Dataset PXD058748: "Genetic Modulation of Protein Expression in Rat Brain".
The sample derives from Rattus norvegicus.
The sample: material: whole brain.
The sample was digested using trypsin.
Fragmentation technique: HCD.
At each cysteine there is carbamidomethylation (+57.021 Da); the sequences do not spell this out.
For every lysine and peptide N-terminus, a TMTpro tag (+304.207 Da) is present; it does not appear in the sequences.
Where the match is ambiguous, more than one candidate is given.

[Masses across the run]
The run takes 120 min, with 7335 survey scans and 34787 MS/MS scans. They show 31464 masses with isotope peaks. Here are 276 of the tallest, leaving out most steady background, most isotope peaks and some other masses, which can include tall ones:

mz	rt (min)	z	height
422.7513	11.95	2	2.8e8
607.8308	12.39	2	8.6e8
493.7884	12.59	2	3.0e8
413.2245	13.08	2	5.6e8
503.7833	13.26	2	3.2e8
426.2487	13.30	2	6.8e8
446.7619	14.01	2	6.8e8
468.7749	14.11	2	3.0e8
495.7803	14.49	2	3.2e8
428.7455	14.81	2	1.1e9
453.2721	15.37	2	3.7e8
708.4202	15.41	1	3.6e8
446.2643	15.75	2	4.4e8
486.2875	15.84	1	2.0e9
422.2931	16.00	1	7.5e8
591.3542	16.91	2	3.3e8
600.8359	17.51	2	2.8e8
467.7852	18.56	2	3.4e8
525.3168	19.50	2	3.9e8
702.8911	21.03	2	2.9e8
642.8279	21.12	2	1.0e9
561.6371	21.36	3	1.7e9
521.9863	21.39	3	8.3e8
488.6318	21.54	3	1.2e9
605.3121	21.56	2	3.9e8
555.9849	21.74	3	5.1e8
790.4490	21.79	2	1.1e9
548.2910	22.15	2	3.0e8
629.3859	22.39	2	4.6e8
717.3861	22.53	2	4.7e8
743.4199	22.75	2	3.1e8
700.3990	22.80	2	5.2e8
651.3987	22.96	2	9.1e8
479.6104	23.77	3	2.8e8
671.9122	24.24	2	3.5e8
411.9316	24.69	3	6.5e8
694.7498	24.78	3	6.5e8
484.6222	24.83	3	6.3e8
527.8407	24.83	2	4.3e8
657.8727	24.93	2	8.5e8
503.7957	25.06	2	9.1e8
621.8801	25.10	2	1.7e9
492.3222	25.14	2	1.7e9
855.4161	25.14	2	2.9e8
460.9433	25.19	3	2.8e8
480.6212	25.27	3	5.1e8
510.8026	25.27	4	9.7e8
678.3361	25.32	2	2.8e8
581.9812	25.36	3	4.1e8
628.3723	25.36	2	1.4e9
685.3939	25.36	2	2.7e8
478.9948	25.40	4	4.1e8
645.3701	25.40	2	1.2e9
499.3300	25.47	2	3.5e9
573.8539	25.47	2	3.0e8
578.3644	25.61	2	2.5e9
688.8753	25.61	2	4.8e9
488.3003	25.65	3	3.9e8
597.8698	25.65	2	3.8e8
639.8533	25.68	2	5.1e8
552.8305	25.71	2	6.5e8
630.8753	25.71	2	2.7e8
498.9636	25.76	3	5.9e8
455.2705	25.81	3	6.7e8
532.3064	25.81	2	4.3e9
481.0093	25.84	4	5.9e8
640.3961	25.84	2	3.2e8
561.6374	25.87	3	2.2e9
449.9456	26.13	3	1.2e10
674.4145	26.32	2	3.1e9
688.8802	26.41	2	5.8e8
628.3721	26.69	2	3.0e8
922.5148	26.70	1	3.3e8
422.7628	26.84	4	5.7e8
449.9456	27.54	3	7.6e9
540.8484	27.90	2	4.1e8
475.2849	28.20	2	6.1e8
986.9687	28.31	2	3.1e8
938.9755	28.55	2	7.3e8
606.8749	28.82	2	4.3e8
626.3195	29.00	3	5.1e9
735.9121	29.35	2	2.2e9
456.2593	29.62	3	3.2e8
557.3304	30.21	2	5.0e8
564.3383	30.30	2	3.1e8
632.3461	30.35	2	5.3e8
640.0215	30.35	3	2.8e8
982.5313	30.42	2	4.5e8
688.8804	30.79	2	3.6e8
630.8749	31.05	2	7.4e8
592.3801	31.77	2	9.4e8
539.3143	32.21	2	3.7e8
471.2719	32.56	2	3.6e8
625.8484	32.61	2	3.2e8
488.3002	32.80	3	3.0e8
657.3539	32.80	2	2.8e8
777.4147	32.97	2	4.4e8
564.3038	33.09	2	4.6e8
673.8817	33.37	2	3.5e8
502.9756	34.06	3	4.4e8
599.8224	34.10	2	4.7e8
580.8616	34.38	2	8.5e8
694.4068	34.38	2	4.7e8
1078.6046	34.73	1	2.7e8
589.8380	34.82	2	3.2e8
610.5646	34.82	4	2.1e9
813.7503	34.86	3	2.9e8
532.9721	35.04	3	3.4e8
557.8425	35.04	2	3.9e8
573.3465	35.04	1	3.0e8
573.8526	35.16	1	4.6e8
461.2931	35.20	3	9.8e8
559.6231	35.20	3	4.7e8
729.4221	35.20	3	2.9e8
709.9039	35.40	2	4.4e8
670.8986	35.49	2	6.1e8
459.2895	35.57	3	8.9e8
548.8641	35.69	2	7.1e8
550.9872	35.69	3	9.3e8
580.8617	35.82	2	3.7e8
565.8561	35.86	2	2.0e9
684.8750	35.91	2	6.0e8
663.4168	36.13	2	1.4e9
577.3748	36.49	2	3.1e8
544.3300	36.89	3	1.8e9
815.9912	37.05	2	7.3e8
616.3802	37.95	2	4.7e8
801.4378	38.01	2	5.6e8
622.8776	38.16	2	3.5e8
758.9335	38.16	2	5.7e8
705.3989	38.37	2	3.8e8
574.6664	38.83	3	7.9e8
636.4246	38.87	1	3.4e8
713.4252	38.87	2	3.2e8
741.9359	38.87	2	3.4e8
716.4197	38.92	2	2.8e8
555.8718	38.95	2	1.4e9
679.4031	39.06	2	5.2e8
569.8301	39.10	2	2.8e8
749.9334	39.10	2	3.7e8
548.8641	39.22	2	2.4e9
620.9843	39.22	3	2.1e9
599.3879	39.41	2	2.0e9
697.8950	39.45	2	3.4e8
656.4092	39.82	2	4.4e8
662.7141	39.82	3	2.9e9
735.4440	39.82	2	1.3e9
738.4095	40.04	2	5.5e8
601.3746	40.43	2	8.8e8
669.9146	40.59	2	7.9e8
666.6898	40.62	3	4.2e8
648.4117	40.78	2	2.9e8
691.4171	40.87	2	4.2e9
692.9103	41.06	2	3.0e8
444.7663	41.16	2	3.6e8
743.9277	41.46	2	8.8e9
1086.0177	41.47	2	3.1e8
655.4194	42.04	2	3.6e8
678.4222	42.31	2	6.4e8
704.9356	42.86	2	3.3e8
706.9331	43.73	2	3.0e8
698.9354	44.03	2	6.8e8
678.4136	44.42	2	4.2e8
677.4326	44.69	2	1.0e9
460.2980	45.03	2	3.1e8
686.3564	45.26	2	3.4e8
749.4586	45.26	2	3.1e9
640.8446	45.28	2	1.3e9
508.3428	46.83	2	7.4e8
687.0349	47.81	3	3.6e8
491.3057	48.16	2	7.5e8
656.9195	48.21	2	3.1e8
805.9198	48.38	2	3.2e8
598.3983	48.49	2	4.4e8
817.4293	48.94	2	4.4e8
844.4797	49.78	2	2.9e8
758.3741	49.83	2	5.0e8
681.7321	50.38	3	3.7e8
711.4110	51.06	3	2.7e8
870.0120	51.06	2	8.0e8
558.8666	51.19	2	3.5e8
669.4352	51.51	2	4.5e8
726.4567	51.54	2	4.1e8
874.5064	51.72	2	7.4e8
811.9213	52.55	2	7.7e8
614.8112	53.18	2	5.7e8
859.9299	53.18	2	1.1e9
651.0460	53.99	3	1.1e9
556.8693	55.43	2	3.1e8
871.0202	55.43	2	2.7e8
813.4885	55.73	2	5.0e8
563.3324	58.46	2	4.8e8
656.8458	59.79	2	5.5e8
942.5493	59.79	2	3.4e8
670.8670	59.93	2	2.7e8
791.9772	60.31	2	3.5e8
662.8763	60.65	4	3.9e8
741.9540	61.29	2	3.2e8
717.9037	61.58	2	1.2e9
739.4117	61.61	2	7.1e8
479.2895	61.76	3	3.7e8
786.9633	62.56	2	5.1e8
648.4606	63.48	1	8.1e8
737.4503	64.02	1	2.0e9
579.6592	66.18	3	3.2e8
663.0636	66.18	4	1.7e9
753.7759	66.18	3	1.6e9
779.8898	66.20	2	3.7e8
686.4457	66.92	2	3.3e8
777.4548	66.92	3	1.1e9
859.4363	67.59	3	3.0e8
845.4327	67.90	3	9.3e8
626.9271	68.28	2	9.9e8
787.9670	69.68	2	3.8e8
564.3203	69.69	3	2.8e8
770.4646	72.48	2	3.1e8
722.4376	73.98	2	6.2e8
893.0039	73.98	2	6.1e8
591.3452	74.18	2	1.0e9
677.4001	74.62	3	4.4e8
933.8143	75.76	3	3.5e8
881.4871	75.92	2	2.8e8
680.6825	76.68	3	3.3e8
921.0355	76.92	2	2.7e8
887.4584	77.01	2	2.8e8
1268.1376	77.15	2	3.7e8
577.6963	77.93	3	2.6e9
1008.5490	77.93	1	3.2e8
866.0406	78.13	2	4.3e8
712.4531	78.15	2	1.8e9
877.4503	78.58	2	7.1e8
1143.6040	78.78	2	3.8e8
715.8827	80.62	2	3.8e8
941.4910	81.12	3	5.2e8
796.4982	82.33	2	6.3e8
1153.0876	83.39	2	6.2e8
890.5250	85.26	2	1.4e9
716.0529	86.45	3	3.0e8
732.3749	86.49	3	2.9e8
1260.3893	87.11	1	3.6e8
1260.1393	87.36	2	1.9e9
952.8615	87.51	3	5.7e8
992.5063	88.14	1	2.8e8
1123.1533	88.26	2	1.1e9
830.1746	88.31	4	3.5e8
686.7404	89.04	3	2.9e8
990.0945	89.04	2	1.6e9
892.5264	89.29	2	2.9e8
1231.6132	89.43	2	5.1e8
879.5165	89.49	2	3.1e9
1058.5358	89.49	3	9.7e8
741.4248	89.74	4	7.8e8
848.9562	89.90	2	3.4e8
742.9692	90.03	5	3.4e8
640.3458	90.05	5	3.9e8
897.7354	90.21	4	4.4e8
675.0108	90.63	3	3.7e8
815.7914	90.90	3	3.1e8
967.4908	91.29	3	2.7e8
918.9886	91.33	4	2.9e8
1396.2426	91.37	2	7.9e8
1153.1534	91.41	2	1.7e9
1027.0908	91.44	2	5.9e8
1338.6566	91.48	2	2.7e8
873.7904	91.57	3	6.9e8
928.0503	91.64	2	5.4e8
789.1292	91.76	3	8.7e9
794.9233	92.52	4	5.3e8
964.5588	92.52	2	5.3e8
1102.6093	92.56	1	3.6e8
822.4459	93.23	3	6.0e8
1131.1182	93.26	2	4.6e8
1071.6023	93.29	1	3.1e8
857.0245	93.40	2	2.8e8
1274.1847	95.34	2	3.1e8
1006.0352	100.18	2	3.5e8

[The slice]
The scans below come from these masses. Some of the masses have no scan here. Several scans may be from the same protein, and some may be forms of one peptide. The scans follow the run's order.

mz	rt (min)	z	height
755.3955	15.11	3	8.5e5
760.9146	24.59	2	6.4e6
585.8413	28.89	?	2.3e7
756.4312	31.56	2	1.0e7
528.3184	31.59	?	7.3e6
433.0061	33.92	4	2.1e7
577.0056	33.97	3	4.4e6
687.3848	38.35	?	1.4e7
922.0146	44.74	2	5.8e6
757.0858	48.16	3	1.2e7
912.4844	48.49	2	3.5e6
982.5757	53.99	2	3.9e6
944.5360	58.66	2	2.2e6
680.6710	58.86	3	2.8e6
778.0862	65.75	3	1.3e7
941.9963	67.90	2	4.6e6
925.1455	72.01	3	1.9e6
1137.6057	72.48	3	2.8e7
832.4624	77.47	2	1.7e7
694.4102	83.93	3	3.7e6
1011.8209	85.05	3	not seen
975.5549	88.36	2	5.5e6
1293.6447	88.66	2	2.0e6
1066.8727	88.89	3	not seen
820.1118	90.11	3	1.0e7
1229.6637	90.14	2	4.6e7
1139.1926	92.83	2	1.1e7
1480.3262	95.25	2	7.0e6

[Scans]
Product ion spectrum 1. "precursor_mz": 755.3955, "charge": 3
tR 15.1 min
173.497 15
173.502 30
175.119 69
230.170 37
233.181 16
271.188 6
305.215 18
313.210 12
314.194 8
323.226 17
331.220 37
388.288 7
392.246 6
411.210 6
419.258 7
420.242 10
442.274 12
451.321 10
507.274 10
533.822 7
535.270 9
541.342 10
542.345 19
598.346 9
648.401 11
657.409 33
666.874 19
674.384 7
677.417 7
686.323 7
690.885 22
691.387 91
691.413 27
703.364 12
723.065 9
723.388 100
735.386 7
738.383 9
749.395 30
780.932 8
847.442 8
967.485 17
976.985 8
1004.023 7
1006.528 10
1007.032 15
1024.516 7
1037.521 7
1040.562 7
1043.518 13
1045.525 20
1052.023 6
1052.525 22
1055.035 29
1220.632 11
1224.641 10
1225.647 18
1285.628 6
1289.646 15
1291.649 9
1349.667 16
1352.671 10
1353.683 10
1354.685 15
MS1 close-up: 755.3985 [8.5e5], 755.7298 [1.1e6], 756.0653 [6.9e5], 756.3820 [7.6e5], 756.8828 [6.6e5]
Fragment ions: 175.119 is y1, 331.220 is y2, 749.395 is prec-18(3+), 666.874 is b6(2+), 305.215 is tag ion, 967.485 is b11(2+), 313.210 is y2-18, 598.346 is b5(2+), 780.932 is b8(2+), 314.194 is y2-17, 533.822 is b4(2+), 686.323 is y5-18
What it could be:
1. KAEEEHVEEEDRR (prob. 0.99)
Protein: Erythrocyte membrane protein band 4.1-like 3 (Epb41l3, A6KF70)

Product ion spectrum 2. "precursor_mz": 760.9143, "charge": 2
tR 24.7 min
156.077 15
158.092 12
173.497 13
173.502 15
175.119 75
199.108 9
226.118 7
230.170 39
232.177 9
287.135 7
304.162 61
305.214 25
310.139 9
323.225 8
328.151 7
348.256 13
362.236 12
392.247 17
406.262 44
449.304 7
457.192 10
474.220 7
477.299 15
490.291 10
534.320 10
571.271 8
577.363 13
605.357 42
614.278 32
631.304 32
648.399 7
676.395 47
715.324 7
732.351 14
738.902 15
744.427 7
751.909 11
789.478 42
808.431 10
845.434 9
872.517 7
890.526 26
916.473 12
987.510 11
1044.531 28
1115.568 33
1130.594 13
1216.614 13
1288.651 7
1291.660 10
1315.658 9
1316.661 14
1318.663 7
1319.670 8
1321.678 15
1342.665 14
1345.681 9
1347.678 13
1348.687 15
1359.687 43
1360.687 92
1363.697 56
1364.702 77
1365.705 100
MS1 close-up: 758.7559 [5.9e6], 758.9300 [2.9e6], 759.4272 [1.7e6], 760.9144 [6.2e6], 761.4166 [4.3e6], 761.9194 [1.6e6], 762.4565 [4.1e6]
Fragment ions: 175.119 is y1, 304.162 is y2, 676.395 is b5, 406.262 is b1, 789.478 is b6, 605.357 is b4, 1115.568 is y11, 614.278 is y5-17, 631.304 is y5, 1044.531 is y10, 890.526 is b7, 305.214 is tag ion, 477.299 is b2, 732.351 is y6, 577.363 is a4, 158.092 is y1-17, 916.473 is y8, 987.510 is y9, 751.909 is prec-18(2+), 534.320 is b3, 457.192 is internal-PTEE, 310.139 is internal-PTE-18, 199.108 is internal-TP, 845.434 is y7, 715.324 is y6-17, 872.517 is b7-18, 328.151 is internal-PTE, 287.135 is y2-17, 449.304 is a2, 648.399 is a5
What it could be:
1. TAGAALTPTEER (prob. 0.99)
Protein: Unconventional myosin-IXb (Myo9b, Q63358)

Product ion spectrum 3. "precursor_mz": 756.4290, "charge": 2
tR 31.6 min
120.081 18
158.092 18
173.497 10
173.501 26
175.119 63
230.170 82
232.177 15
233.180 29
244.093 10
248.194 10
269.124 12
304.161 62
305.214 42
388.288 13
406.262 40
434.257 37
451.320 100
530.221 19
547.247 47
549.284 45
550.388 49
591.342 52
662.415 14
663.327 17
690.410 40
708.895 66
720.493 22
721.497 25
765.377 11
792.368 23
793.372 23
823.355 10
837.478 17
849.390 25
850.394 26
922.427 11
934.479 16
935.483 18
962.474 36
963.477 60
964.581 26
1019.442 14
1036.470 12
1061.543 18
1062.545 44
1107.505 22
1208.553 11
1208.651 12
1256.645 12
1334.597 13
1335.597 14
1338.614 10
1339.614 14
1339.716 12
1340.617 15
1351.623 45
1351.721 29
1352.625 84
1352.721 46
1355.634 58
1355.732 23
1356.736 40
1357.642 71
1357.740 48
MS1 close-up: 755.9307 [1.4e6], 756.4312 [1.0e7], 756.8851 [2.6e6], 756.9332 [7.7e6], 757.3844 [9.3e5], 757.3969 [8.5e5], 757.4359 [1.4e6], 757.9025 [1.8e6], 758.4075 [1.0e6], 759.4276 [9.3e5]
Fragment ions: 451.320 is y1, 550.388 is y2, 549.284 is b2, 305.214 is tag ion, 406.262 is a1, 434.257 is b1, 962.474 is b6, 850.394 is b5+i, 849.390 is b5, 793.372 is b4+i, 792.368 is b4, 720.493 is y4, 1061.543 is b7, 935.483 is a6+i, 663.327 is b3, 934.479 is a6
What it could be:
1. EDNEGLVK (prob. 0.99)
Protein: C-Jun-amino-terminal kinase-interacting protein 4 (Spag9, A0A0G2K6E8)

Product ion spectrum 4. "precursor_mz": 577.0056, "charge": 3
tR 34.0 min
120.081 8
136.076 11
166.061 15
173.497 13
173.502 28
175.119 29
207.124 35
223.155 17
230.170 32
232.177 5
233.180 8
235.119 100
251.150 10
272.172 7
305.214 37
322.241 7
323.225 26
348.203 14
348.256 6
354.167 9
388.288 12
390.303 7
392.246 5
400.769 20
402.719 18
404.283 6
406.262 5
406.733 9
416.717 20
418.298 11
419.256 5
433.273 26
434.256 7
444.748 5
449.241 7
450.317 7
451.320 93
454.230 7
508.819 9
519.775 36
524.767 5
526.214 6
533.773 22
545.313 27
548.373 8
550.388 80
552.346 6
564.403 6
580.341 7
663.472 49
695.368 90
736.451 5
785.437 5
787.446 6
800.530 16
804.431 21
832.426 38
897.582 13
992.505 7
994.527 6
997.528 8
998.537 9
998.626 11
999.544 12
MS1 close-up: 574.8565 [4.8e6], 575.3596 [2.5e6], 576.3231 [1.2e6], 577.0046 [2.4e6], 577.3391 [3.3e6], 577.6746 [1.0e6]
Fragment ions: 235.119 is internal-HP, 451.320 is y1, 695.368 is b3, 550.388 is y2, 663.472 is y3, 832.426 is b4, 305.214 is tag ion, 207.124 is internal-HP-28, 433.273 is b1, 533.773 is b6(2+), 804.431 is a4, 416.717 is b4(2+), 400.769 is y4(2+), 223.155 is internal-HI-28, 800.530 is y4, 348.203 is internal-PHI, 897.582 is y5, 251.150 is internal-HI, 120.081 is immonium F, 580.341 is b2, 552.346 is a2, 524.767 is b6-18(2+)
What it could be:
1. QFDHPHIVK (prob. 0.99)
Protein: Focal adhesion kinase 1 (Ptk2, O35346)

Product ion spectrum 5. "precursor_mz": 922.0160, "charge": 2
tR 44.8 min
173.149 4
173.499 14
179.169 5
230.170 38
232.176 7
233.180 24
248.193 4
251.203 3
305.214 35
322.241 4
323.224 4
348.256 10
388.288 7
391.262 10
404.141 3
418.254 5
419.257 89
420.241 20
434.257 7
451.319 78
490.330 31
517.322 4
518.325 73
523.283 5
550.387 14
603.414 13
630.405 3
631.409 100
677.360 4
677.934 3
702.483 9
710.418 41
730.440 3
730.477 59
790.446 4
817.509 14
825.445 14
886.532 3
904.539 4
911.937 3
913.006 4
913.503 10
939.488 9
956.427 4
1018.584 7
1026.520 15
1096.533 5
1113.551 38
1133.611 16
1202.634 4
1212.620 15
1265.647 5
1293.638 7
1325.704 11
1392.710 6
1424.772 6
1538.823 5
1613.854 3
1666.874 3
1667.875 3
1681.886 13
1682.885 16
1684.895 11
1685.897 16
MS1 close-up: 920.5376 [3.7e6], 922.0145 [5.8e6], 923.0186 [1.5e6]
Fragment ions: 631.409 is b3, 419.257 is b1, 451.319 is y1, 518.325 is b2, 730.477 is b4, 710.418 is y3, 1113.551 is y7, 305.214 is tag ion, 490.330 is a2, 1133.611 is b8, 1026.520 is y6, 1212.620 is y8, 825.445 is y4, 550.387 is y2, 817.509 is b5, 603.414 is a3, 1325.704 is y9, 391.262 is a1, 913.503 is prec-17(2+), 939.488 is y5, 702.483 is a4, 1018.584 is b7, 1293.638 is b9, 1392.710 is b10, 1424.772 is y10, 1096.533 is y7-17, 1265.647 is a9, 904.539 is b6, 913.006 is prec-18(2+), 886.532 is b6-18, 404.141 is internal-SSND
What it could be:
1. NVLVSSNDCVK (prob. 0.99)
Protein: Focal adhesion kinase 1 (Ptk2, O35346)

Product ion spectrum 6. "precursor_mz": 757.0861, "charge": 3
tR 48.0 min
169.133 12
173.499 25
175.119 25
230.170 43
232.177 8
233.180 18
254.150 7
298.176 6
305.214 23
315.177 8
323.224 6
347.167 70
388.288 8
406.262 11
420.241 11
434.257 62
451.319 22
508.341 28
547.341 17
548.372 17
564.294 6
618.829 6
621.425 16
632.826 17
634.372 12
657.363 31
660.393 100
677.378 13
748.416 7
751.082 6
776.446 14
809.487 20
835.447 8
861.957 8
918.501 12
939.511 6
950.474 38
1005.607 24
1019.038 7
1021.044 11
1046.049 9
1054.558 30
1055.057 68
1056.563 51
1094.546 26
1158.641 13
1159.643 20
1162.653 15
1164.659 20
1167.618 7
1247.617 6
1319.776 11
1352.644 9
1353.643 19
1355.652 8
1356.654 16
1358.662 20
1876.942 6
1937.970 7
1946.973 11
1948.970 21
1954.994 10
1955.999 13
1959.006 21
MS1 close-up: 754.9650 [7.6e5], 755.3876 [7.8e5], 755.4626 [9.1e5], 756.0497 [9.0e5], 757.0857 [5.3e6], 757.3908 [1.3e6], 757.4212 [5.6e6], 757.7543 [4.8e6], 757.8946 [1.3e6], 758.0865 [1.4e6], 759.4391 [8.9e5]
Fragment ions: 660.393 is y10(2+), 434.257 is b1, 950.474 is b6, 508.341 is y2, 1005.607 is y7, 305.214 is tag ion, 451.319 is y1, 809.487 is y5, 632.826 is b9(2+), 547.341 is b2, 621.425 is y3, 918.501 is y15(2+), 634.372 is b3, 406.262 is a1, 1319.776 is y10, 315.177 is internal-GTR, 835.447 is b5, 861.957 is y14(2+), 748.416 is b4, 254.150 is internal-PVG, 1247.617 is b9-17, 751.082 is prec-18(3+)
What it could be:
1. EISNSDGTRPVGMLGK (prob. 0.99)
Protein: Pre-mRNA-splicing factor RBM22 (Rbm22, Q4V7D7)

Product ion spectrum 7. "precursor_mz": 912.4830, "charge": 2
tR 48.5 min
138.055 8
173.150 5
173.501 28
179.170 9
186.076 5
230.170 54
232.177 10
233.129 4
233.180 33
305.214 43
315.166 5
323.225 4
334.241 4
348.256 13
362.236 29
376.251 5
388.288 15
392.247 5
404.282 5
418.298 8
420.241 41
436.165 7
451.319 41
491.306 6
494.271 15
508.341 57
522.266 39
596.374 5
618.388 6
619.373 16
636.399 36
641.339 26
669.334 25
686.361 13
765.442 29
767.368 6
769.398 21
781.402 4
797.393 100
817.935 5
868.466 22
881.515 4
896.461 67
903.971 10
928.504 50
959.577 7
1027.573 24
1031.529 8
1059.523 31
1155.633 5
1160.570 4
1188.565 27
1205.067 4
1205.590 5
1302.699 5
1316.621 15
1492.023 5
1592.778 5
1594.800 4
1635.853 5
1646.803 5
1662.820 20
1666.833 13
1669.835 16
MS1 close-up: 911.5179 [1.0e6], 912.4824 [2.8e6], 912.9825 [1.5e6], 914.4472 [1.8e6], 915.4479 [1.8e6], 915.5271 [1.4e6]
Fragment ions: 797.393 is b4, 896.461 is b5, 508.341 is y2, 928.504 is y5, 305.214 is tag ion, 451.319 is y1, 522.266 is b2, 636.399 is y3, 1059.523 is b6, 765.442 is y4, 362.236 is b1, 1188.565 is b7, 641.339 is a3, 669.334 is b3, 1027.573 is y6, 868.466 is a5, 769.398 is a4, 619.373 is y3-17, 1316.621 is b8, 494.271 is a2, 903.971 is prec-17(2+), 1031.529 is a6, 436.165 is internal-CFQ, 618.388 is y3-18, 1302.699 is y8, 1155.633 is y7, 334.241 is a1, 1160.570 is a7
What it could be:
1. GCFQVYEQGK (prob. 0.99)
Protein: Activin receptor type-1 (Acvr1, P80201)

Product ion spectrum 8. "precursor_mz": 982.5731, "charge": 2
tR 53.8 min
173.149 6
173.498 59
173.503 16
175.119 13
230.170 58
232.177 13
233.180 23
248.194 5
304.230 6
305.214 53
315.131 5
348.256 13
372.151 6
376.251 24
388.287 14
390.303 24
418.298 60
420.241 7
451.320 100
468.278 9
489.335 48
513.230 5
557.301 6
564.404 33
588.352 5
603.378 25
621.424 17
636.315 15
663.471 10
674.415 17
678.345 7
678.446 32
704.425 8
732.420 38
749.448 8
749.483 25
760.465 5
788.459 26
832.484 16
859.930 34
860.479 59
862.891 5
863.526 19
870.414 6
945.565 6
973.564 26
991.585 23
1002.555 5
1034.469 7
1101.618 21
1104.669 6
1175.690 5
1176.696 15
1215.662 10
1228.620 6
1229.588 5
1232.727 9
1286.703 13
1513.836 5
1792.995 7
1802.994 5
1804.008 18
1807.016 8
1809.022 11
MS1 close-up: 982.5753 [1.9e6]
Fragment ions: 451.320 is y1, 418.298 is b1, 860.479 is b5, 305.214 is tag ion, 489.335 is b2, 732.420 is b4, 564.404 is y2, 678.446 is y4, 973.564 is b6, 749.483 is y5, 603.378 is b3, 390.303 is a1, 991.585 is y7, 1101.618 is b7, 863.526 is y6, 621.424 is y3, 832.484 is a5, 1286.703 is b9, 1215.662 is b8, 1232.727 is y9, 704.425 is a4, 945.565 is a6, 1104.669 is y8, 372.151 is internal-NEQ, 315.131 is internal-ANE, 1513.836 is b12
What it could be:
1. LANEQIQNAGGLK (prob. 0.99)
Protein: Anthrax toxin receptor (Antxr2, A0A8I5ZVI5)

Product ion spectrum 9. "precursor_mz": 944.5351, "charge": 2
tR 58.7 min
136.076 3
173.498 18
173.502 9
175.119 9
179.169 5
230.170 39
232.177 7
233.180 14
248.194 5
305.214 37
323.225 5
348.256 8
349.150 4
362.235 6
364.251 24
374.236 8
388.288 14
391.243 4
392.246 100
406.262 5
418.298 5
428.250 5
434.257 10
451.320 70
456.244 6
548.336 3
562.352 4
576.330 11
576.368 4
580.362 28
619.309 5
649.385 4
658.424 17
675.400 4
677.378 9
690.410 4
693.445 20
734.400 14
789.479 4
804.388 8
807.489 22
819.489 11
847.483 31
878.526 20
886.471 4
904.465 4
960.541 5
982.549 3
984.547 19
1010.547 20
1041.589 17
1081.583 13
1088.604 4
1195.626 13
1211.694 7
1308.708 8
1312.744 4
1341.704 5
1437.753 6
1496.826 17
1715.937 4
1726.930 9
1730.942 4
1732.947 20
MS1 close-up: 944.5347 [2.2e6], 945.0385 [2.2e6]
Fragment ions: 392.246 is b1, 451.320 is y1, 305.214 is tag ion, 847.483 is b6, 580.362 is y2, 364.251 is a1, 807.489 is y4, 693.445 is y3, 1010.547 is b7, 878.526 is y5, 1041.589 is y6, 1496.826 is y11, 734.400 is b5, 1081.583 is b8, 1195.626 is b9, 576.330 is b3, 819.489 is a6, 677.378 is b4, 1308.708 is b10, 1211.694 is y8, 1437.753 is b11, 456.244 is internal-PSTGL, 619.309 is internal-PSTGLY, 649.385 is a4, 789.479 is y4-18, 1312.744 is y9, 349.150 is internal-YAN, 562.352 is y2-18, 982.549 is a7, 548.336 is a3, 136.076 is immonium Y
What it could be:
1. SPSTGLYANLEK (prob. 0.99)
Protein: NAD-dependent protein deacetylase sirtuin-2 (Sirt2, Q5RJQ4)

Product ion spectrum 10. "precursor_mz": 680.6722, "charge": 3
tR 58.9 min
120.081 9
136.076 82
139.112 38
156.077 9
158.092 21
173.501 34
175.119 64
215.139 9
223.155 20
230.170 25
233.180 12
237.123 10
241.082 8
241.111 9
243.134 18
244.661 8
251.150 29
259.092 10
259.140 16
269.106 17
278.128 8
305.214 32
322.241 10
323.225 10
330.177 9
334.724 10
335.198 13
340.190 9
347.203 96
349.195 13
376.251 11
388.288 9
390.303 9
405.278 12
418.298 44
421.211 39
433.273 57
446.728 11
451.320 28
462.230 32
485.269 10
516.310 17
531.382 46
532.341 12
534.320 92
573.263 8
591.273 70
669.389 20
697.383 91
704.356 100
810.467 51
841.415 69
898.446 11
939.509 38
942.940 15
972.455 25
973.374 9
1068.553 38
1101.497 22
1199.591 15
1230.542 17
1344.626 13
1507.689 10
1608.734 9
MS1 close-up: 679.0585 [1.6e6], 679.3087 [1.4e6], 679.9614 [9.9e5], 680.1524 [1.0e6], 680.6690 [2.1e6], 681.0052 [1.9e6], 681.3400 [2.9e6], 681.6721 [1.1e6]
Fragment ions: 704.356 is y6, 347.203 is y3, 534.320 is b2, 697.383 is b3, 136.076 is immonium Y, 591.273 is y5, 841.415 is y7, 175.119 is y1, 433.273 is b1, 810.467 is b4, 421.211 is y7(2+), 1068.553 is b6, 939.509 is b5, 462.230 is y4, 305.214 is tag ion, 251.150 is internal-HL, 972.455 is y8, 1101.497 is y9, 158.092 is y1-17, 669.389 is a3, 223.155 is internal-HL-28, 243.134 is internal-LE, 1230.542 is y10, 516.310 is b2-18, 269.106 is internal-MH, 259.140 is y2-17, 1199.591 is b7, 405.278 is a1, 259.092 is internal-EE, 330.177 is y3-17, 241.111 is internal-MH-28, 215.139 is internal-LE-28, 573.263 is y5-18, 241.082 is internal-EE-18
What it could be:
1. QTYLEEMHLEDATR (prob. 0.99)
Protein: Rho guanine nucleotide exchange factor 33 (Arhgef33, D3Z8W6)

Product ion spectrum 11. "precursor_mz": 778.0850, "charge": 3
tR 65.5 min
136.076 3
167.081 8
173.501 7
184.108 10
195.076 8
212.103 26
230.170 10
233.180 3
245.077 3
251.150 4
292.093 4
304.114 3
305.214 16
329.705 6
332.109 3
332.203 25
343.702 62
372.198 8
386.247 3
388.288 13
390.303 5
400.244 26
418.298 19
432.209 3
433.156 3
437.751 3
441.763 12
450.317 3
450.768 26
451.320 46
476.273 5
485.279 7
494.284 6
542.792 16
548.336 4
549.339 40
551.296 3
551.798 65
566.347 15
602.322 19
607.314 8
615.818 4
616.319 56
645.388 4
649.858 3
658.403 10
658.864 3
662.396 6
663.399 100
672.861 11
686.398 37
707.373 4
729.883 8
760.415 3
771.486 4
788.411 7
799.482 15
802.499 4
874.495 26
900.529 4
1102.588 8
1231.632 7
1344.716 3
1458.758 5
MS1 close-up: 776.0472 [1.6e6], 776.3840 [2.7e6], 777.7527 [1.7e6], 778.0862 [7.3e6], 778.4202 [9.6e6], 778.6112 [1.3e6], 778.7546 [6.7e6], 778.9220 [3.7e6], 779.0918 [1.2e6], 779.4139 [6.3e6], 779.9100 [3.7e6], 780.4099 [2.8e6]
Fragment ions: 663.399 is y3, 551.798 is b7(2+), 343.702 is b3(2+), 616.319 is b8(2+), 451.320 is y1, 549.339 is b2, 686.398 is b3, 874.495 is y5, 212.103 is internal-NP, 450.768 is b5(2+), 400.244 is b4(2+), 332.203 is y3(2+), 418.298 is b1, 542.792 is b7-18(2+), 305.214 is tag ion, 799.482 is b4, 566.347 is y2, 441.763 is b5-18(2+), 672.861 is b9(2+), 658.403 is a3, 184.108 is internal-NP-28, 607.314 is b8-18(2+), 729.883 is b10(2+), 1102.588 is b7, 485.279 is b6-18(2+), 1231.632 is b8, 494.284 is b6(2+), 390.303 is a1, 1458.758 is b10, 900.529 is b5, 251.150 is internal-HL, 645.388 is y3-18, 771.486 is a4, 548.336 is y2-18, 245.077 is internal-DE, 304.114 is internal-TSD, 332.109 is internal-SDE, 760.415 is y4-17, 1344.716 is b9, 433.156 is internal-TSDE, 437.751 is y5(2+)
What it could be:
1. LMHLTSDELNPNPDK (prob. 0.99)
Protein: NudC domain-containing protein 1 (Nudcd1, A0A9K3Y8F7)

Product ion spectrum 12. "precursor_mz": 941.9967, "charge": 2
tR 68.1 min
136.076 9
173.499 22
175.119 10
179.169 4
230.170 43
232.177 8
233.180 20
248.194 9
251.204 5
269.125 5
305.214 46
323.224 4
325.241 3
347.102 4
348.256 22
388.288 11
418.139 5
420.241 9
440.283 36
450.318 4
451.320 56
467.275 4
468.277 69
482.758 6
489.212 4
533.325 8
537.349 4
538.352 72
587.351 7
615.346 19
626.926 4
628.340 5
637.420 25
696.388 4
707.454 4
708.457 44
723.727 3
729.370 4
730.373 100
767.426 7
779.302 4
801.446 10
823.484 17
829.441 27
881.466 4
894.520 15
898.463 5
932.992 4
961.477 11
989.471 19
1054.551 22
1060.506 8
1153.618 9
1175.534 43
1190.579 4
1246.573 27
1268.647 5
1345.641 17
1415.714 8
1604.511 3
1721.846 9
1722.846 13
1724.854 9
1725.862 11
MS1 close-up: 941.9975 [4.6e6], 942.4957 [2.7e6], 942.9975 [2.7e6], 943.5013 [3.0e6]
Fragment ions: 730.373 is b3, 538.352 is y2, 468.277 is b1, 451.320 is y1, 305.214 is tag ion, 708.457 is y4, 1175.534 is b7, 440.283 is a1, 829.441 is b4, 1246.573 is b8, 637.420 is y3, 1054.551 is y7, 989.471 is b5, 615.346 is b2, 1345.641 is b9, 823.484 is y5, 894.520 is y6, 961.477 is a5, 801.446 is a4, 1153.618 is y8, 136.076 is immonium Y, 1060.506 is b6, 1415.714 is y10, 587.351 is a2, 418.139 is internal-CADA, 1268.647 is y9, 932.992 is prec-18(2+), 347.102 is internal-CAD
What it could be:
1. YFDVCADAVSK (prob. 0.99)
Protein: Ceramide transfer protein (Cert1, D4ACN6)

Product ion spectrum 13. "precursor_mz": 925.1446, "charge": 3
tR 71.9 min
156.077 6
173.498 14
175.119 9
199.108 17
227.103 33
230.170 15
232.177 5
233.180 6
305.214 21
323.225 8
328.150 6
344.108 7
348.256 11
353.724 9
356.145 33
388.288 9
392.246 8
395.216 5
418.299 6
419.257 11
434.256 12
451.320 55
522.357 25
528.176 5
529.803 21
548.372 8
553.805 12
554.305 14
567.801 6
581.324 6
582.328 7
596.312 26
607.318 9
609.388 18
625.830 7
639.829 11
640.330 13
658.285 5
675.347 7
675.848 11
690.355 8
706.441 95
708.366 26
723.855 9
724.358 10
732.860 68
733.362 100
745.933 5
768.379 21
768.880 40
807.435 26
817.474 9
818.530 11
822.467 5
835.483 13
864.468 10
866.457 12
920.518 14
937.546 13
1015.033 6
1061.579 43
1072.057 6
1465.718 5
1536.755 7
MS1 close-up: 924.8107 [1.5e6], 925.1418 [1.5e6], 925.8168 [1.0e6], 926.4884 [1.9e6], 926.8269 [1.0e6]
Fragment ions: 706.441 is y4, 451.320 is y1, 1061.579 is y7, 356.145 is internal-PEE, 708.366 is b4, 807.435 is b5, 522.357 is y2, 305.214 is tag ion, 609.388 is y3, 920.518 is b6, 835.483 is y5, 419.257 is b1, 353.724 is y4(2+), 817.474 is y5-18, 607.318 is b3, 690.355 is b4-18
What it could be:
1. NGMTVLM(ox)MGSADALPEEPSAK (prob. 0.55)
2. NGMTVLMM(ox)GSADALPEEPSAK (prob. 0.35)
The fragments leave the site open.
Protein: Ubiquitin carboxyl-terminal hydrolase (Usp14, Q5U2N2)

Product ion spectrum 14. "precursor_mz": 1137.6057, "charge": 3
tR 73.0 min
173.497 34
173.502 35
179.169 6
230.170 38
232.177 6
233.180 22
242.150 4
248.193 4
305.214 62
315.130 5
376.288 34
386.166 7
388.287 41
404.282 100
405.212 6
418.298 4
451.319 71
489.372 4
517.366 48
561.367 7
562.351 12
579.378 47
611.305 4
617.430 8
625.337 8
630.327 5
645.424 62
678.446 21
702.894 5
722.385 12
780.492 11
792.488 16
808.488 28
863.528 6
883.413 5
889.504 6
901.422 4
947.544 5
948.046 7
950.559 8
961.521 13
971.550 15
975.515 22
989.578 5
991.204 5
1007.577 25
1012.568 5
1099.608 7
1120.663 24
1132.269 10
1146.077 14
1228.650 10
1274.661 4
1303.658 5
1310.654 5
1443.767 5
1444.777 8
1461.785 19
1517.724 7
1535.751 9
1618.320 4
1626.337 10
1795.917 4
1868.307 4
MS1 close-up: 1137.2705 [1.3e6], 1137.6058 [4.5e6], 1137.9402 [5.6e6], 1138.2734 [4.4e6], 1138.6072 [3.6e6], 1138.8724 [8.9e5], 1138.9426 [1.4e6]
Fragment ions: 404.282 is b1, 451.319 is y1, 645.424 is b3, 305.214 is tag ion, 517.366 is b2, 579.378 is y2, 376.288 is a1, 808.488 is b4, 1007.577 is y7, 1120.663 is y8, 975.515 is b10(2+), 678.446 is y3, 1461.785 is y11, 792.488 is y4, 971.550 is b5, 1146.077 is b13(2+), 562.351 is y2-17, 722.385 is y11-18(2+), 780.492 is a4, 1228.650 is b7, 950.559 is y6, 617.430 is a3, 1444.777 is y11-18+i, 1099.608 is b6, 948.046 is y12(2+)+i, 1517.724 is b9, 561.367 is y2-18, 863.528 is y5, 405.212 is internal-LQY, 947.544 is y12(2+), 1443.767 is y11-18, 242.150 is internal-LQ, 489.372 is a2
What it could be:
1. VLQYYQECEKPEDLGSANVQK (prob. 0.99)
Protein: Mitochondrial carrier 2 (Mtch2, A0A8I6AK45)

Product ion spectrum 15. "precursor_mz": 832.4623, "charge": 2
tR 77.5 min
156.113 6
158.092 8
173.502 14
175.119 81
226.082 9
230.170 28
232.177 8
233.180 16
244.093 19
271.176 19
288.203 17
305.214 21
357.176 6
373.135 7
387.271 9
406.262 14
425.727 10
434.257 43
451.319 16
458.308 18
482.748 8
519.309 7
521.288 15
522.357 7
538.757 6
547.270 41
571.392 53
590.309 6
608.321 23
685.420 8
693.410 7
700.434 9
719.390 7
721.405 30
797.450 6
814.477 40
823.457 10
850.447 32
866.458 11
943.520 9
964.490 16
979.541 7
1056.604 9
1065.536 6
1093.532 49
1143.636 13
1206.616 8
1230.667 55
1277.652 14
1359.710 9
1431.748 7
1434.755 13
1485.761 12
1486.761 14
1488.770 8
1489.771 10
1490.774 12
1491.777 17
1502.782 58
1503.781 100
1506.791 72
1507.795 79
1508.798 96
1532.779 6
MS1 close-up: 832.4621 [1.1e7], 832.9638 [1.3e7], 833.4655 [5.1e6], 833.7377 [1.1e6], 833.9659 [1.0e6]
Fragment ions: 175.119 is y1, 1230.667 is y11, 571.392 is y5, 1093.532 is b7, 434.257 is b1, 814.477 is y7, 850.447 is b5, 721.405 is b4, 608.321 is b3, 305.214 is tag ion, 271.176 is y2-17, 244.093 is internal-EN, 458.308 is y4, 288.203 is y2, 964.490 is b6, 521.288 is b2, 1277.652 is b9, 406.262 is a1, 1143.636 is y10, 823.457 is prec-18(2+), 1056.604 is y9, 226.082 is internal-EN-18, 943.520 is y8, 700.434 is y6, 387.271 is y3, 158.092 is y1-17, 1206.616 is b8, 373.135 is internal-ENE, 693.410 is a4, 797.450 is y7-17, 357.176 is internal-IEN, 590.309 is b3-18, 1065.536 is a7
What it could be:
1. ESSIENEIAVLR (prob. 0.99)
Protein: calcium/calmodulin-dependent protein kinase (Camk1d, A6JLY7)

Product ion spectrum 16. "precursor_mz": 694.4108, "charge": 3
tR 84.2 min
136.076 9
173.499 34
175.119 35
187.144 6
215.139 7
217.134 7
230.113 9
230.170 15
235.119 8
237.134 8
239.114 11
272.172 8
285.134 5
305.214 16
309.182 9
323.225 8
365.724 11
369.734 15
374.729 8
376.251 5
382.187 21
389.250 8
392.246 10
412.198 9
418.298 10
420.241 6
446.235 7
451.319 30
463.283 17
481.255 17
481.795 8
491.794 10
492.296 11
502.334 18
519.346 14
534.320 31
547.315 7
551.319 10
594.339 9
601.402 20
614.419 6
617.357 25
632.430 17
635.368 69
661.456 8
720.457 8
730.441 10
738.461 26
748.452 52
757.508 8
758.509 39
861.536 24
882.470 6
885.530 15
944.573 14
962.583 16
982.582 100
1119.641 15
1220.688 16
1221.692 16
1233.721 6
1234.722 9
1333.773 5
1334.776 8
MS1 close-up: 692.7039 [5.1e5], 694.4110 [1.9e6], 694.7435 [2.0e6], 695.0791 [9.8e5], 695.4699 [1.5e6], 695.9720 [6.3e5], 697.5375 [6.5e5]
Fragment ions: 982.582 is y8, 635.368 is b4, 748.452 is b5, 175.119 is y1, 534.320 is b3, 738.461 is y6, 617.357 is b4-18, 861.536 is b6, 382.187 is internal-HPF, 601.402 is y5, 502.334 is y4, 481.255 is internal-PFHV, 463.283 is b2, 305.214 is tag ion, 1221.692 is y10+i, 962.583 is b7, 1220.688 is y10, 1119.641 is y9, 885.530 is y7, 369.734 is y6(2+), 944.573 is b7-18, 492.296 is y8(2+)+i, 239.114 is internal-TH, 491.794 is y8(2+), 730.441 is b5-18, 392.246 is b1, 551.319 is y9-18(2+), 594.339 is internal-PFHVI, 237.134 is internal-HV, 235.119 is internal-HP, 389.250 is y3, 720.457 is y6-18, 1334.776 is y11+i, 215.139 is internal-TL, 187.144 is internal-TL-28, 285.134 is internal-FH, 1333.773 is y11
What it could be:
1. SAATLITHPFHVITLR (prob. 0.99)
Protein: Mitochondrial carrier 2 (Mtch2, A0A8I6AK45)

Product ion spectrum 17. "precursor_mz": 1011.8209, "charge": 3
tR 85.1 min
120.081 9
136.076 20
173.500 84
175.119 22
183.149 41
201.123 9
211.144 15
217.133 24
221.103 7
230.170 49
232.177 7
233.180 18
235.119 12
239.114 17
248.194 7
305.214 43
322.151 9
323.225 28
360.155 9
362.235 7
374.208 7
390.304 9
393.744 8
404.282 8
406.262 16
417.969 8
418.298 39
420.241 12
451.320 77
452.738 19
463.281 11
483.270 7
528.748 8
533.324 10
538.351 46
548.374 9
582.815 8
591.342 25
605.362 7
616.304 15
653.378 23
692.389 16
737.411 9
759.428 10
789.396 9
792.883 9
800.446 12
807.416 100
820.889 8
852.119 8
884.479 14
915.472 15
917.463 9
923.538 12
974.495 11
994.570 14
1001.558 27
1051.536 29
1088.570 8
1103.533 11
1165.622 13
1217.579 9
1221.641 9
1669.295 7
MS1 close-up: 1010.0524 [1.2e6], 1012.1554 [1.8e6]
Fragment ions: 807.416 is b5, 451.320 is y1, 538.351 is y2, 305.214 is tag ion, 1051.536 is b7, 591.342 is b3, 653.378 is y3, 406.262 is b1, 692.389 is b4, 915.472 is y5, 800.446 is y4, 463.281 is b2, 1103.533 is y7, 360.155 is internal-DPF, 120.081 is immonium F, 1221.641 is b9, 1217.579 is y9
What it could be:
1. TGQTDPFLGM(ox)M(ox)MGLGGGMDFDSK (prob. 0.30)
2. TGQTDPFLGMM(ox)M(ox)GLGGGMDFDSK (prob. 0.30)
3. TGQTDPFLGM(ox)MM(ox)GLGGGMDFDSK (prob. 0.25)
The fragments leave the site open.
Protein: NAD-dependent protein deacetylase sirtuin-2 (Sirt2, Q5RJQ4)

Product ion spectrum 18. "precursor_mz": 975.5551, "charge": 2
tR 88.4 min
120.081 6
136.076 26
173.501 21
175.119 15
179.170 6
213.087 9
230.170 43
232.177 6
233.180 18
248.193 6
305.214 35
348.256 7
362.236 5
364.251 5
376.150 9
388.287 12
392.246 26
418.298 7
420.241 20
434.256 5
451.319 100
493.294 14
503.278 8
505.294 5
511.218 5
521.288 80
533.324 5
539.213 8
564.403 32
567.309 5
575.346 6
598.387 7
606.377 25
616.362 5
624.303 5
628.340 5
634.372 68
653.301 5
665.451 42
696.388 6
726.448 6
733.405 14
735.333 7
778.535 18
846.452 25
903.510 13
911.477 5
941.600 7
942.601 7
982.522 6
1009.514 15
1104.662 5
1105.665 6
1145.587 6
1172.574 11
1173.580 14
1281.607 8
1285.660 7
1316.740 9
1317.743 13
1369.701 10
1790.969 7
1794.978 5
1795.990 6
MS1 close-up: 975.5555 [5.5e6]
Fragment ions: 451.319 is y1, 521.288 is b2, 634.372 is b3, 665.451 is y3, 305.214 is tag ion, 564.403 is y2, 392.246 is b1, 136.076 is immonium Y, 606.377 is a3, 846.452 is b5, 778.535 is y4, 1009.514 is b6, 493.294 is a2, 1173.580 is b7+i, 1317.743 is y8+i, 1172.574 is b7, 1316.740 is y8, 376.150 is internal-PDY, 213.087 is internal-PD, 539.213 is internal-PDYY, 503.278 is b2-18, 1285.660 is b8, 942.601 is y5+i, 941.600 is y5, 1105.665 is y6+i, 1104.662 is y6, 616.362 is b3-18, 364.251 is a1
What it could be:
1. SELPDYYLTIK (prob. 0.99)
Protein: Polybromo 1 (Pbrm1, A0A8I5ZMW9)

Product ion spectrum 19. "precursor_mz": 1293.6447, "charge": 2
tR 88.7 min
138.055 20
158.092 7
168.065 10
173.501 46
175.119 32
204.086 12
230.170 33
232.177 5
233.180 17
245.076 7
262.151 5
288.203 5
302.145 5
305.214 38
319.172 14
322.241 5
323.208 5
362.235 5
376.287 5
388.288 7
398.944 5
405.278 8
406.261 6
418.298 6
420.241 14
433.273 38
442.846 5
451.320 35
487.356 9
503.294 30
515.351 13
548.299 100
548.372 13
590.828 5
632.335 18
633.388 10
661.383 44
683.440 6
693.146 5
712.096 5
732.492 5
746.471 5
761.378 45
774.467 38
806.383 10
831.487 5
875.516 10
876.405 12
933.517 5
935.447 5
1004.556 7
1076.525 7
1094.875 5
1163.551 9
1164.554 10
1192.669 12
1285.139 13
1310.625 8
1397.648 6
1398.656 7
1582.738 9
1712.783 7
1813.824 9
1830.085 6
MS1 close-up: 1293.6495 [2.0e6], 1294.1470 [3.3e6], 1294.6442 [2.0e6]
Fragment ions: 548.299 is b2, 761.378 is y7, 661.383 is b3, 774.467 is b4, 305.214 is tag ion, 433.273 is b1, 175.119 is y1, 503.294 is y5, 632.335 is y6, 319.172 is y3, 1285.139 is prec-17(2+), 876.405 is y8, 1164.554 is y11+i, 633.388 is a3, 875.516 is b5, 1163.551 is y11, 1582.738 is y15, 1310.625 is y12, 405.278 is a1, 1004.556 is b6, 1076.525 is y10, 1398.656 is y13+i, 158.092 is y1-17, 245.076 is internal-DE, 1397.648 is y13, 746.471 is a4, 302.145 is y3-17, 262.151 is y2
What it could be:
1. QDLLTEGQSFSSLDEEALGSR (prob. 0.99)
Protein: Phosphatidylinositol 4-phosphate 5-kinase type-1 beta (Pip5k1b, Q5CZZ9)

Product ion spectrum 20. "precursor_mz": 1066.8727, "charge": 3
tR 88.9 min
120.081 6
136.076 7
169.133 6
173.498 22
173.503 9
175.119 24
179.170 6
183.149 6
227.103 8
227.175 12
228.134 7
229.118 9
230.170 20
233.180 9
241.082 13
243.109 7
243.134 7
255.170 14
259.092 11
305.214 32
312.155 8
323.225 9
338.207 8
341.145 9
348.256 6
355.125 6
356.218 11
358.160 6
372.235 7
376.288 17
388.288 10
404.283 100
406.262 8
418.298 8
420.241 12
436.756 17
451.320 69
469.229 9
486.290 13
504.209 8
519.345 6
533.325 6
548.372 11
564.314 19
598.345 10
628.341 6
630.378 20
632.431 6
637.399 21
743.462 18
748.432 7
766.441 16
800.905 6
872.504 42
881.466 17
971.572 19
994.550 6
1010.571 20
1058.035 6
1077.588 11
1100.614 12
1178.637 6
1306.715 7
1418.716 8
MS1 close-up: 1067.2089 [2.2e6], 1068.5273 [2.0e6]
Fragment ions: 404.283 is b1, 451.320 is y1, 872.504 is b5, 305.214 is tag ion, 637.399 is y2, 630.378 is b3, 971.572 is b6, 743.462 is b4, 376.288 is a1, 881.466 is y4, 766.441 is y3, 241.082 is internal-EE-18, 1100.614 is b7, 259.092 is internal-EE, 1077.588 is y6-18, 469.229 is internal-PELE, 229.118 is internal-EV, 504.209 is internal-VQEM(ox), 227.103 is internal-PE, 748.432 is y3-18, 243.109 is internal-NQ, 228.134 is internal-QV, 243.134 is internal-EL, 994.550 is y5, 1178.637 is y7-64, 358.160 is internal-EVE
What it could be:
1. VPELEVEEENQVQEM(ox)TLDEWK (prob. 0.99)
Protein: Intracellular hyaluronan-binding protein 4 (Habp4, A1L1K8)

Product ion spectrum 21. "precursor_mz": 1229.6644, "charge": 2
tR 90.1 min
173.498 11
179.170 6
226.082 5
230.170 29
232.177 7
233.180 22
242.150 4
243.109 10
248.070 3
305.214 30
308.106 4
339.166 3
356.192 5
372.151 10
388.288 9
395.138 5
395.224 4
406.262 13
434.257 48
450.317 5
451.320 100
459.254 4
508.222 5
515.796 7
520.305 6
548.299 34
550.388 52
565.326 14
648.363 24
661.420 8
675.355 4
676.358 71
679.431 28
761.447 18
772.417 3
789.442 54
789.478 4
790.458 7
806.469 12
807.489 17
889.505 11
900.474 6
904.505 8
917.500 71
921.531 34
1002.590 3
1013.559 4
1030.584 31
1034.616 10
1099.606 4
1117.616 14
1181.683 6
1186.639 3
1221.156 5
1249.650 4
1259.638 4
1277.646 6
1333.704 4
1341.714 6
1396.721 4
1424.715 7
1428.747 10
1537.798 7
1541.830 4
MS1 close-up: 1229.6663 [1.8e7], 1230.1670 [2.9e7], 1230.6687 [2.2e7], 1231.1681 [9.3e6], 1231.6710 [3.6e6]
Fragment ions: 451.320 is y1, 676.358 is b3, 917.500 is b5, 789.442 is b4, 550.388 is y2, 434.257 is b1, 921.531 is y5, 548.299 is b2, 1030.584 is b6, 305.214 is tag ion, 679.431 is y3, 648.363 is a3, 761.447 is a4, 807.489 is y4, 1117.616 is b7, 406.262 is a1, 889.505 is a5, 243.109 is internal-NQ, 1034.616 is y6, 372.151 is internal-NQE, 1428.747 is y9, 661.420 is y3-18, 904.505 is y5-17, 1424.715 is b9, 790.458 is y4-17, 1537.798 is b10, 1277.646 is b8, 520.305 is a2, 900.474 is b5-17, 1181.683 is y7, 1341.714 is y8, 356.192 is internal-NQL, 1221.156 is prec-17(2+), 508.222 is internal-LSCF, 395.138 is internal-SCF, 1249.650 is a8, 242.150 is internal-QL, 1099.606 is b7-18, 1541.830 is y10, 1259.638 is b8-18, 1396.721 is a9, 308.106 is internal-CF, 1013.559 is b6-17, 789.478 is y4-18, 772.417 is b4-17, 248.070 is internal-SC, 1002.590 is a6
What it could be:
1. ENQLQLSCFINQEVK (prob. 0.99)
Protein: Ubiquitin carboxyl-terminal hydrolase (Usp14, Q5U2N2)

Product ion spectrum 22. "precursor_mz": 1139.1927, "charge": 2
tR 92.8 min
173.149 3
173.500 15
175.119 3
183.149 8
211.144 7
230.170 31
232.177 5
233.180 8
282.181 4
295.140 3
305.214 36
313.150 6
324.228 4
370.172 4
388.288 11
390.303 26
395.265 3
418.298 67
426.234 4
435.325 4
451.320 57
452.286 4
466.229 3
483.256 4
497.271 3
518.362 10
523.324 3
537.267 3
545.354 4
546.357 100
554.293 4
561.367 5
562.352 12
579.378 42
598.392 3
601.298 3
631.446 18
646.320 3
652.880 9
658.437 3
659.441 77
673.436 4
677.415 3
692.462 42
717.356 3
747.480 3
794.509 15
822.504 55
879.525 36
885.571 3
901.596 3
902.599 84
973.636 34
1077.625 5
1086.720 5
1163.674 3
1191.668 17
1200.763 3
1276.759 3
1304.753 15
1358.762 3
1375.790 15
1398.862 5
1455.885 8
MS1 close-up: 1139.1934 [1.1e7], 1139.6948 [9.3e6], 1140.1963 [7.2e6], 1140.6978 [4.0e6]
Fragment ions: 546.357 is b2, 902.599 is y5, 659.441 is b3, 418.298 is b1, 451.320 is y1, 822.504 is b4, 692.462 is y3, 579.378 is y2, 305.214 is tag ion, 879.525 is b5, 973.636 is y6, 390.303 is a1, 631.446 is a3, 1191.668 is b8, 1304.753 is b9, 1375.790 is b10, 794.509 is a4, 562.352 is y2-17, 518.362 is a2, 1455.885 is y11, 183.149 is internal-PI-28, 211.144 is internal-PI, 313.150 is internal-PTN, 1077.625 is b7, 1398.862 is y10, 561.367 is y2-18, 1086.720 is y7, 324.228 is internal-PII, 426.234 is internal-PTNI, 370.172 is internal-GPTN, 282.181 is internal-IAP, 452.286 is internal-PIIQ, 885.571 is y5-17, 1163.674 is a8, 1276.759 is a9, 1358.762 is b10-17, 295.140 is internal-PTN-18, 1200.763 is y8, 395.265 is internal-IAPI, 497.271 is internal-PTNIA
What it could be:
1. LQLYGPTNIAPIIQK (prob. 0.99)
Protein: Copine 4 (Cpne4, A0ABK0LVU1)

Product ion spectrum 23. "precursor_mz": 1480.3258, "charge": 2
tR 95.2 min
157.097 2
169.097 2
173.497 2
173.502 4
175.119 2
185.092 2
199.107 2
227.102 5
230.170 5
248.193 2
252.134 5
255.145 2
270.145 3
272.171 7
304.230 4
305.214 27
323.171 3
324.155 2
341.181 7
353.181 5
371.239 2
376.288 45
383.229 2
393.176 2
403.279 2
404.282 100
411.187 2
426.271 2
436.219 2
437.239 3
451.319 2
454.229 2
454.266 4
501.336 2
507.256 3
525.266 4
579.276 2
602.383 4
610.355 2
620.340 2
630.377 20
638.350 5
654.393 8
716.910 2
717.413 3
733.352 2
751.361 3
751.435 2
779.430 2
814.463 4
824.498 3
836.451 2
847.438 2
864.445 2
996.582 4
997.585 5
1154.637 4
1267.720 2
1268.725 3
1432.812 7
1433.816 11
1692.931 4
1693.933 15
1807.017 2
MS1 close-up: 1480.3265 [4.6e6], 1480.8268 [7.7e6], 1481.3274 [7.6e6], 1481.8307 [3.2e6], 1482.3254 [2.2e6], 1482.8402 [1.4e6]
Fragment ions: 404.282 is b1, 376.288 is a1, 305.214 is tag ion, 630.377 is b3, 1433.816 is y14+i, 654.393 is y6, 272.171 is y2, 1432.812 is y14, 341.181 is internal-PATA, 353.181 is internal-PSPA, 227.102 is internal-PE, 252.134 is internal-PAT-18, 1692.931 is y16, 525.266 is internal-PSPATA, 602.383 is a3, 996.582 is y10, 454.266 is internal-PATAL, 814.463 is b5, 1154.637 is b9, 437.239 is internal-PPLE, 270.145 is internal-PAT, 1268.725 is b10+i, 824.498 is y8, 411.187 is internal-PEPS, 185.092 is internal-PS, 324.155 is internal-PEP, 454.229 is internal-PSPAT, 1267.720 is b10, 199.107 is internal-PE-28, 255.145 is y2-17, 175.119 is y1, 383.229 is internal-TALP, 371.239 is y3, 579.276 is internal-PEPSPA, 501.336 is b2, 169.097 is internal-PA, 716.910 is y14(2+), 157.097 is internal-PS-28
What it could be:
1. VPEPSPATALPYPPLEATGLPSVVPR (prob. 0.99)
Protein: VPS37B subunit of ESCRT-I (Vps37b, A0A8I6ACY9)

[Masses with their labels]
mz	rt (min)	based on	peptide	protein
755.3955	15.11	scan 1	KAEEEHVEEEDRR	Epb41l3
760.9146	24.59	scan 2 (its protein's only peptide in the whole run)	TAGAALTPTEER	Myo9b (rests on one peptide)
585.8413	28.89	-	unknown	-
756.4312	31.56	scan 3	EDNEGLVK	Spag9
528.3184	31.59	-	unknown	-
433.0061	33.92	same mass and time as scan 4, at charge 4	QFDHPHIVK	Ptk2
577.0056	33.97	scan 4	QFDHPHIVK	Ptk2
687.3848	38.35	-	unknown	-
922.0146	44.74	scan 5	NVLVSSNDCVK	Ptk2
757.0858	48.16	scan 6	EISNSDGTRPVGMLGK	Rbm22
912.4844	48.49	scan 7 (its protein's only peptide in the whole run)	GCFQVYEQGK	Acvr1 (rests on one peptide)
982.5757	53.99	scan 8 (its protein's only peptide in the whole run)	LANEQIQNAGGLK	Antxr2 (rests on one peptide)
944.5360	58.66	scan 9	SPSTGLYANLEK	Sirt2
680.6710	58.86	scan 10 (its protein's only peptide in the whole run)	QTYLEEMHLEDATR	Arhgef33 (rests on one peptide)
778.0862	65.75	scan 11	LMHLTSDELNPNPDK	Nudcd1
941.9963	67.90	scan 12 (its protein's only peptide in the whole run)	YFDVCADAVSK	Cert1 (rests on one peptide)
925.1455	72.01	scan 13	NGMTVLM(ox)MGSADALPEEPSAK (site uncertain)	Usp14
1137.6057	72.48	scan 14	VLQYYQECEKPEDLGSANVQK	Mtch2
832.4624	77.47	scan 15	ESSIENEIAVLR	Camk1d
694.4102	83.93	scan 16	SAATLITHPFHVITLR	Mtch2
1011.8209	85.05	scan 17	TGQTDPFLGM(ox)M(ox)MGLGGGMDFDSK (site uncertain)	Sirt2
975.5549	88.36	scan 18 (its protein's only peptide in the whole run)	SELPDYYLTIK	Pbrm1 (rests on one peptide)
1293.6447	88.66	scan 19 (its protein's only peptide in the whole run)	QDLLTEGQSFSSLDEEALGSR	Pip5k1b (rests on one peptide)
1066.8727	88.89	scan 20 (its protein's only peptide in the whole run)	VPELEVEEENQVQEM(ox)TLDEWK	Habp4 (rests on one peptide)
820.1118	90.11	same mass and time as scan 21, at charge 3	ENQLQLSCFINQEVK	Usp14
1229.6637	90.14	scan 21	ENQLQLSCFINQEVK	Usp14
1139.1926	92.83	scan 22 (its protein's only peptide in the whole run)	LQLYGPTNIAPIIQK	Cpne4 (rests on one peptide)
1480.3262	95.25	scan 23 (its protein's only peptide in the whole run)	VPEPSPATALPYPPLEATGLPSVVPR	Vps37b (rests on one peptide)

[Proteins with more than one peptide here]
- Scans 4 and 5: 2 peptides of Focal adhesion kinase 1 (Ptk2, O35346). These scans cover residues 477-485 and 551-561 of its 1055 residues.
- Scans 9 and 17: 2 peptides of NAD-dependent protein deacetylase sirtuin-2 (Sirt2, Q5RJQ4). These scans cover residues 61-72 and 253-275 of its 350 residues.
- Scans 13 and 21: 2 peptides of Ubiquitin carboxyl-terminal hydrolase (Usp14, Q5U2N2). These scans cover residues 65-85 and 270-284 of its 493 residues.
- Scans 14 and 16: 2 peptides of Mitochondrial carrier 2 (Mtch2, A0A8I6AK45). These scans cover residues 209-229 and 250-265 of its 421 residues.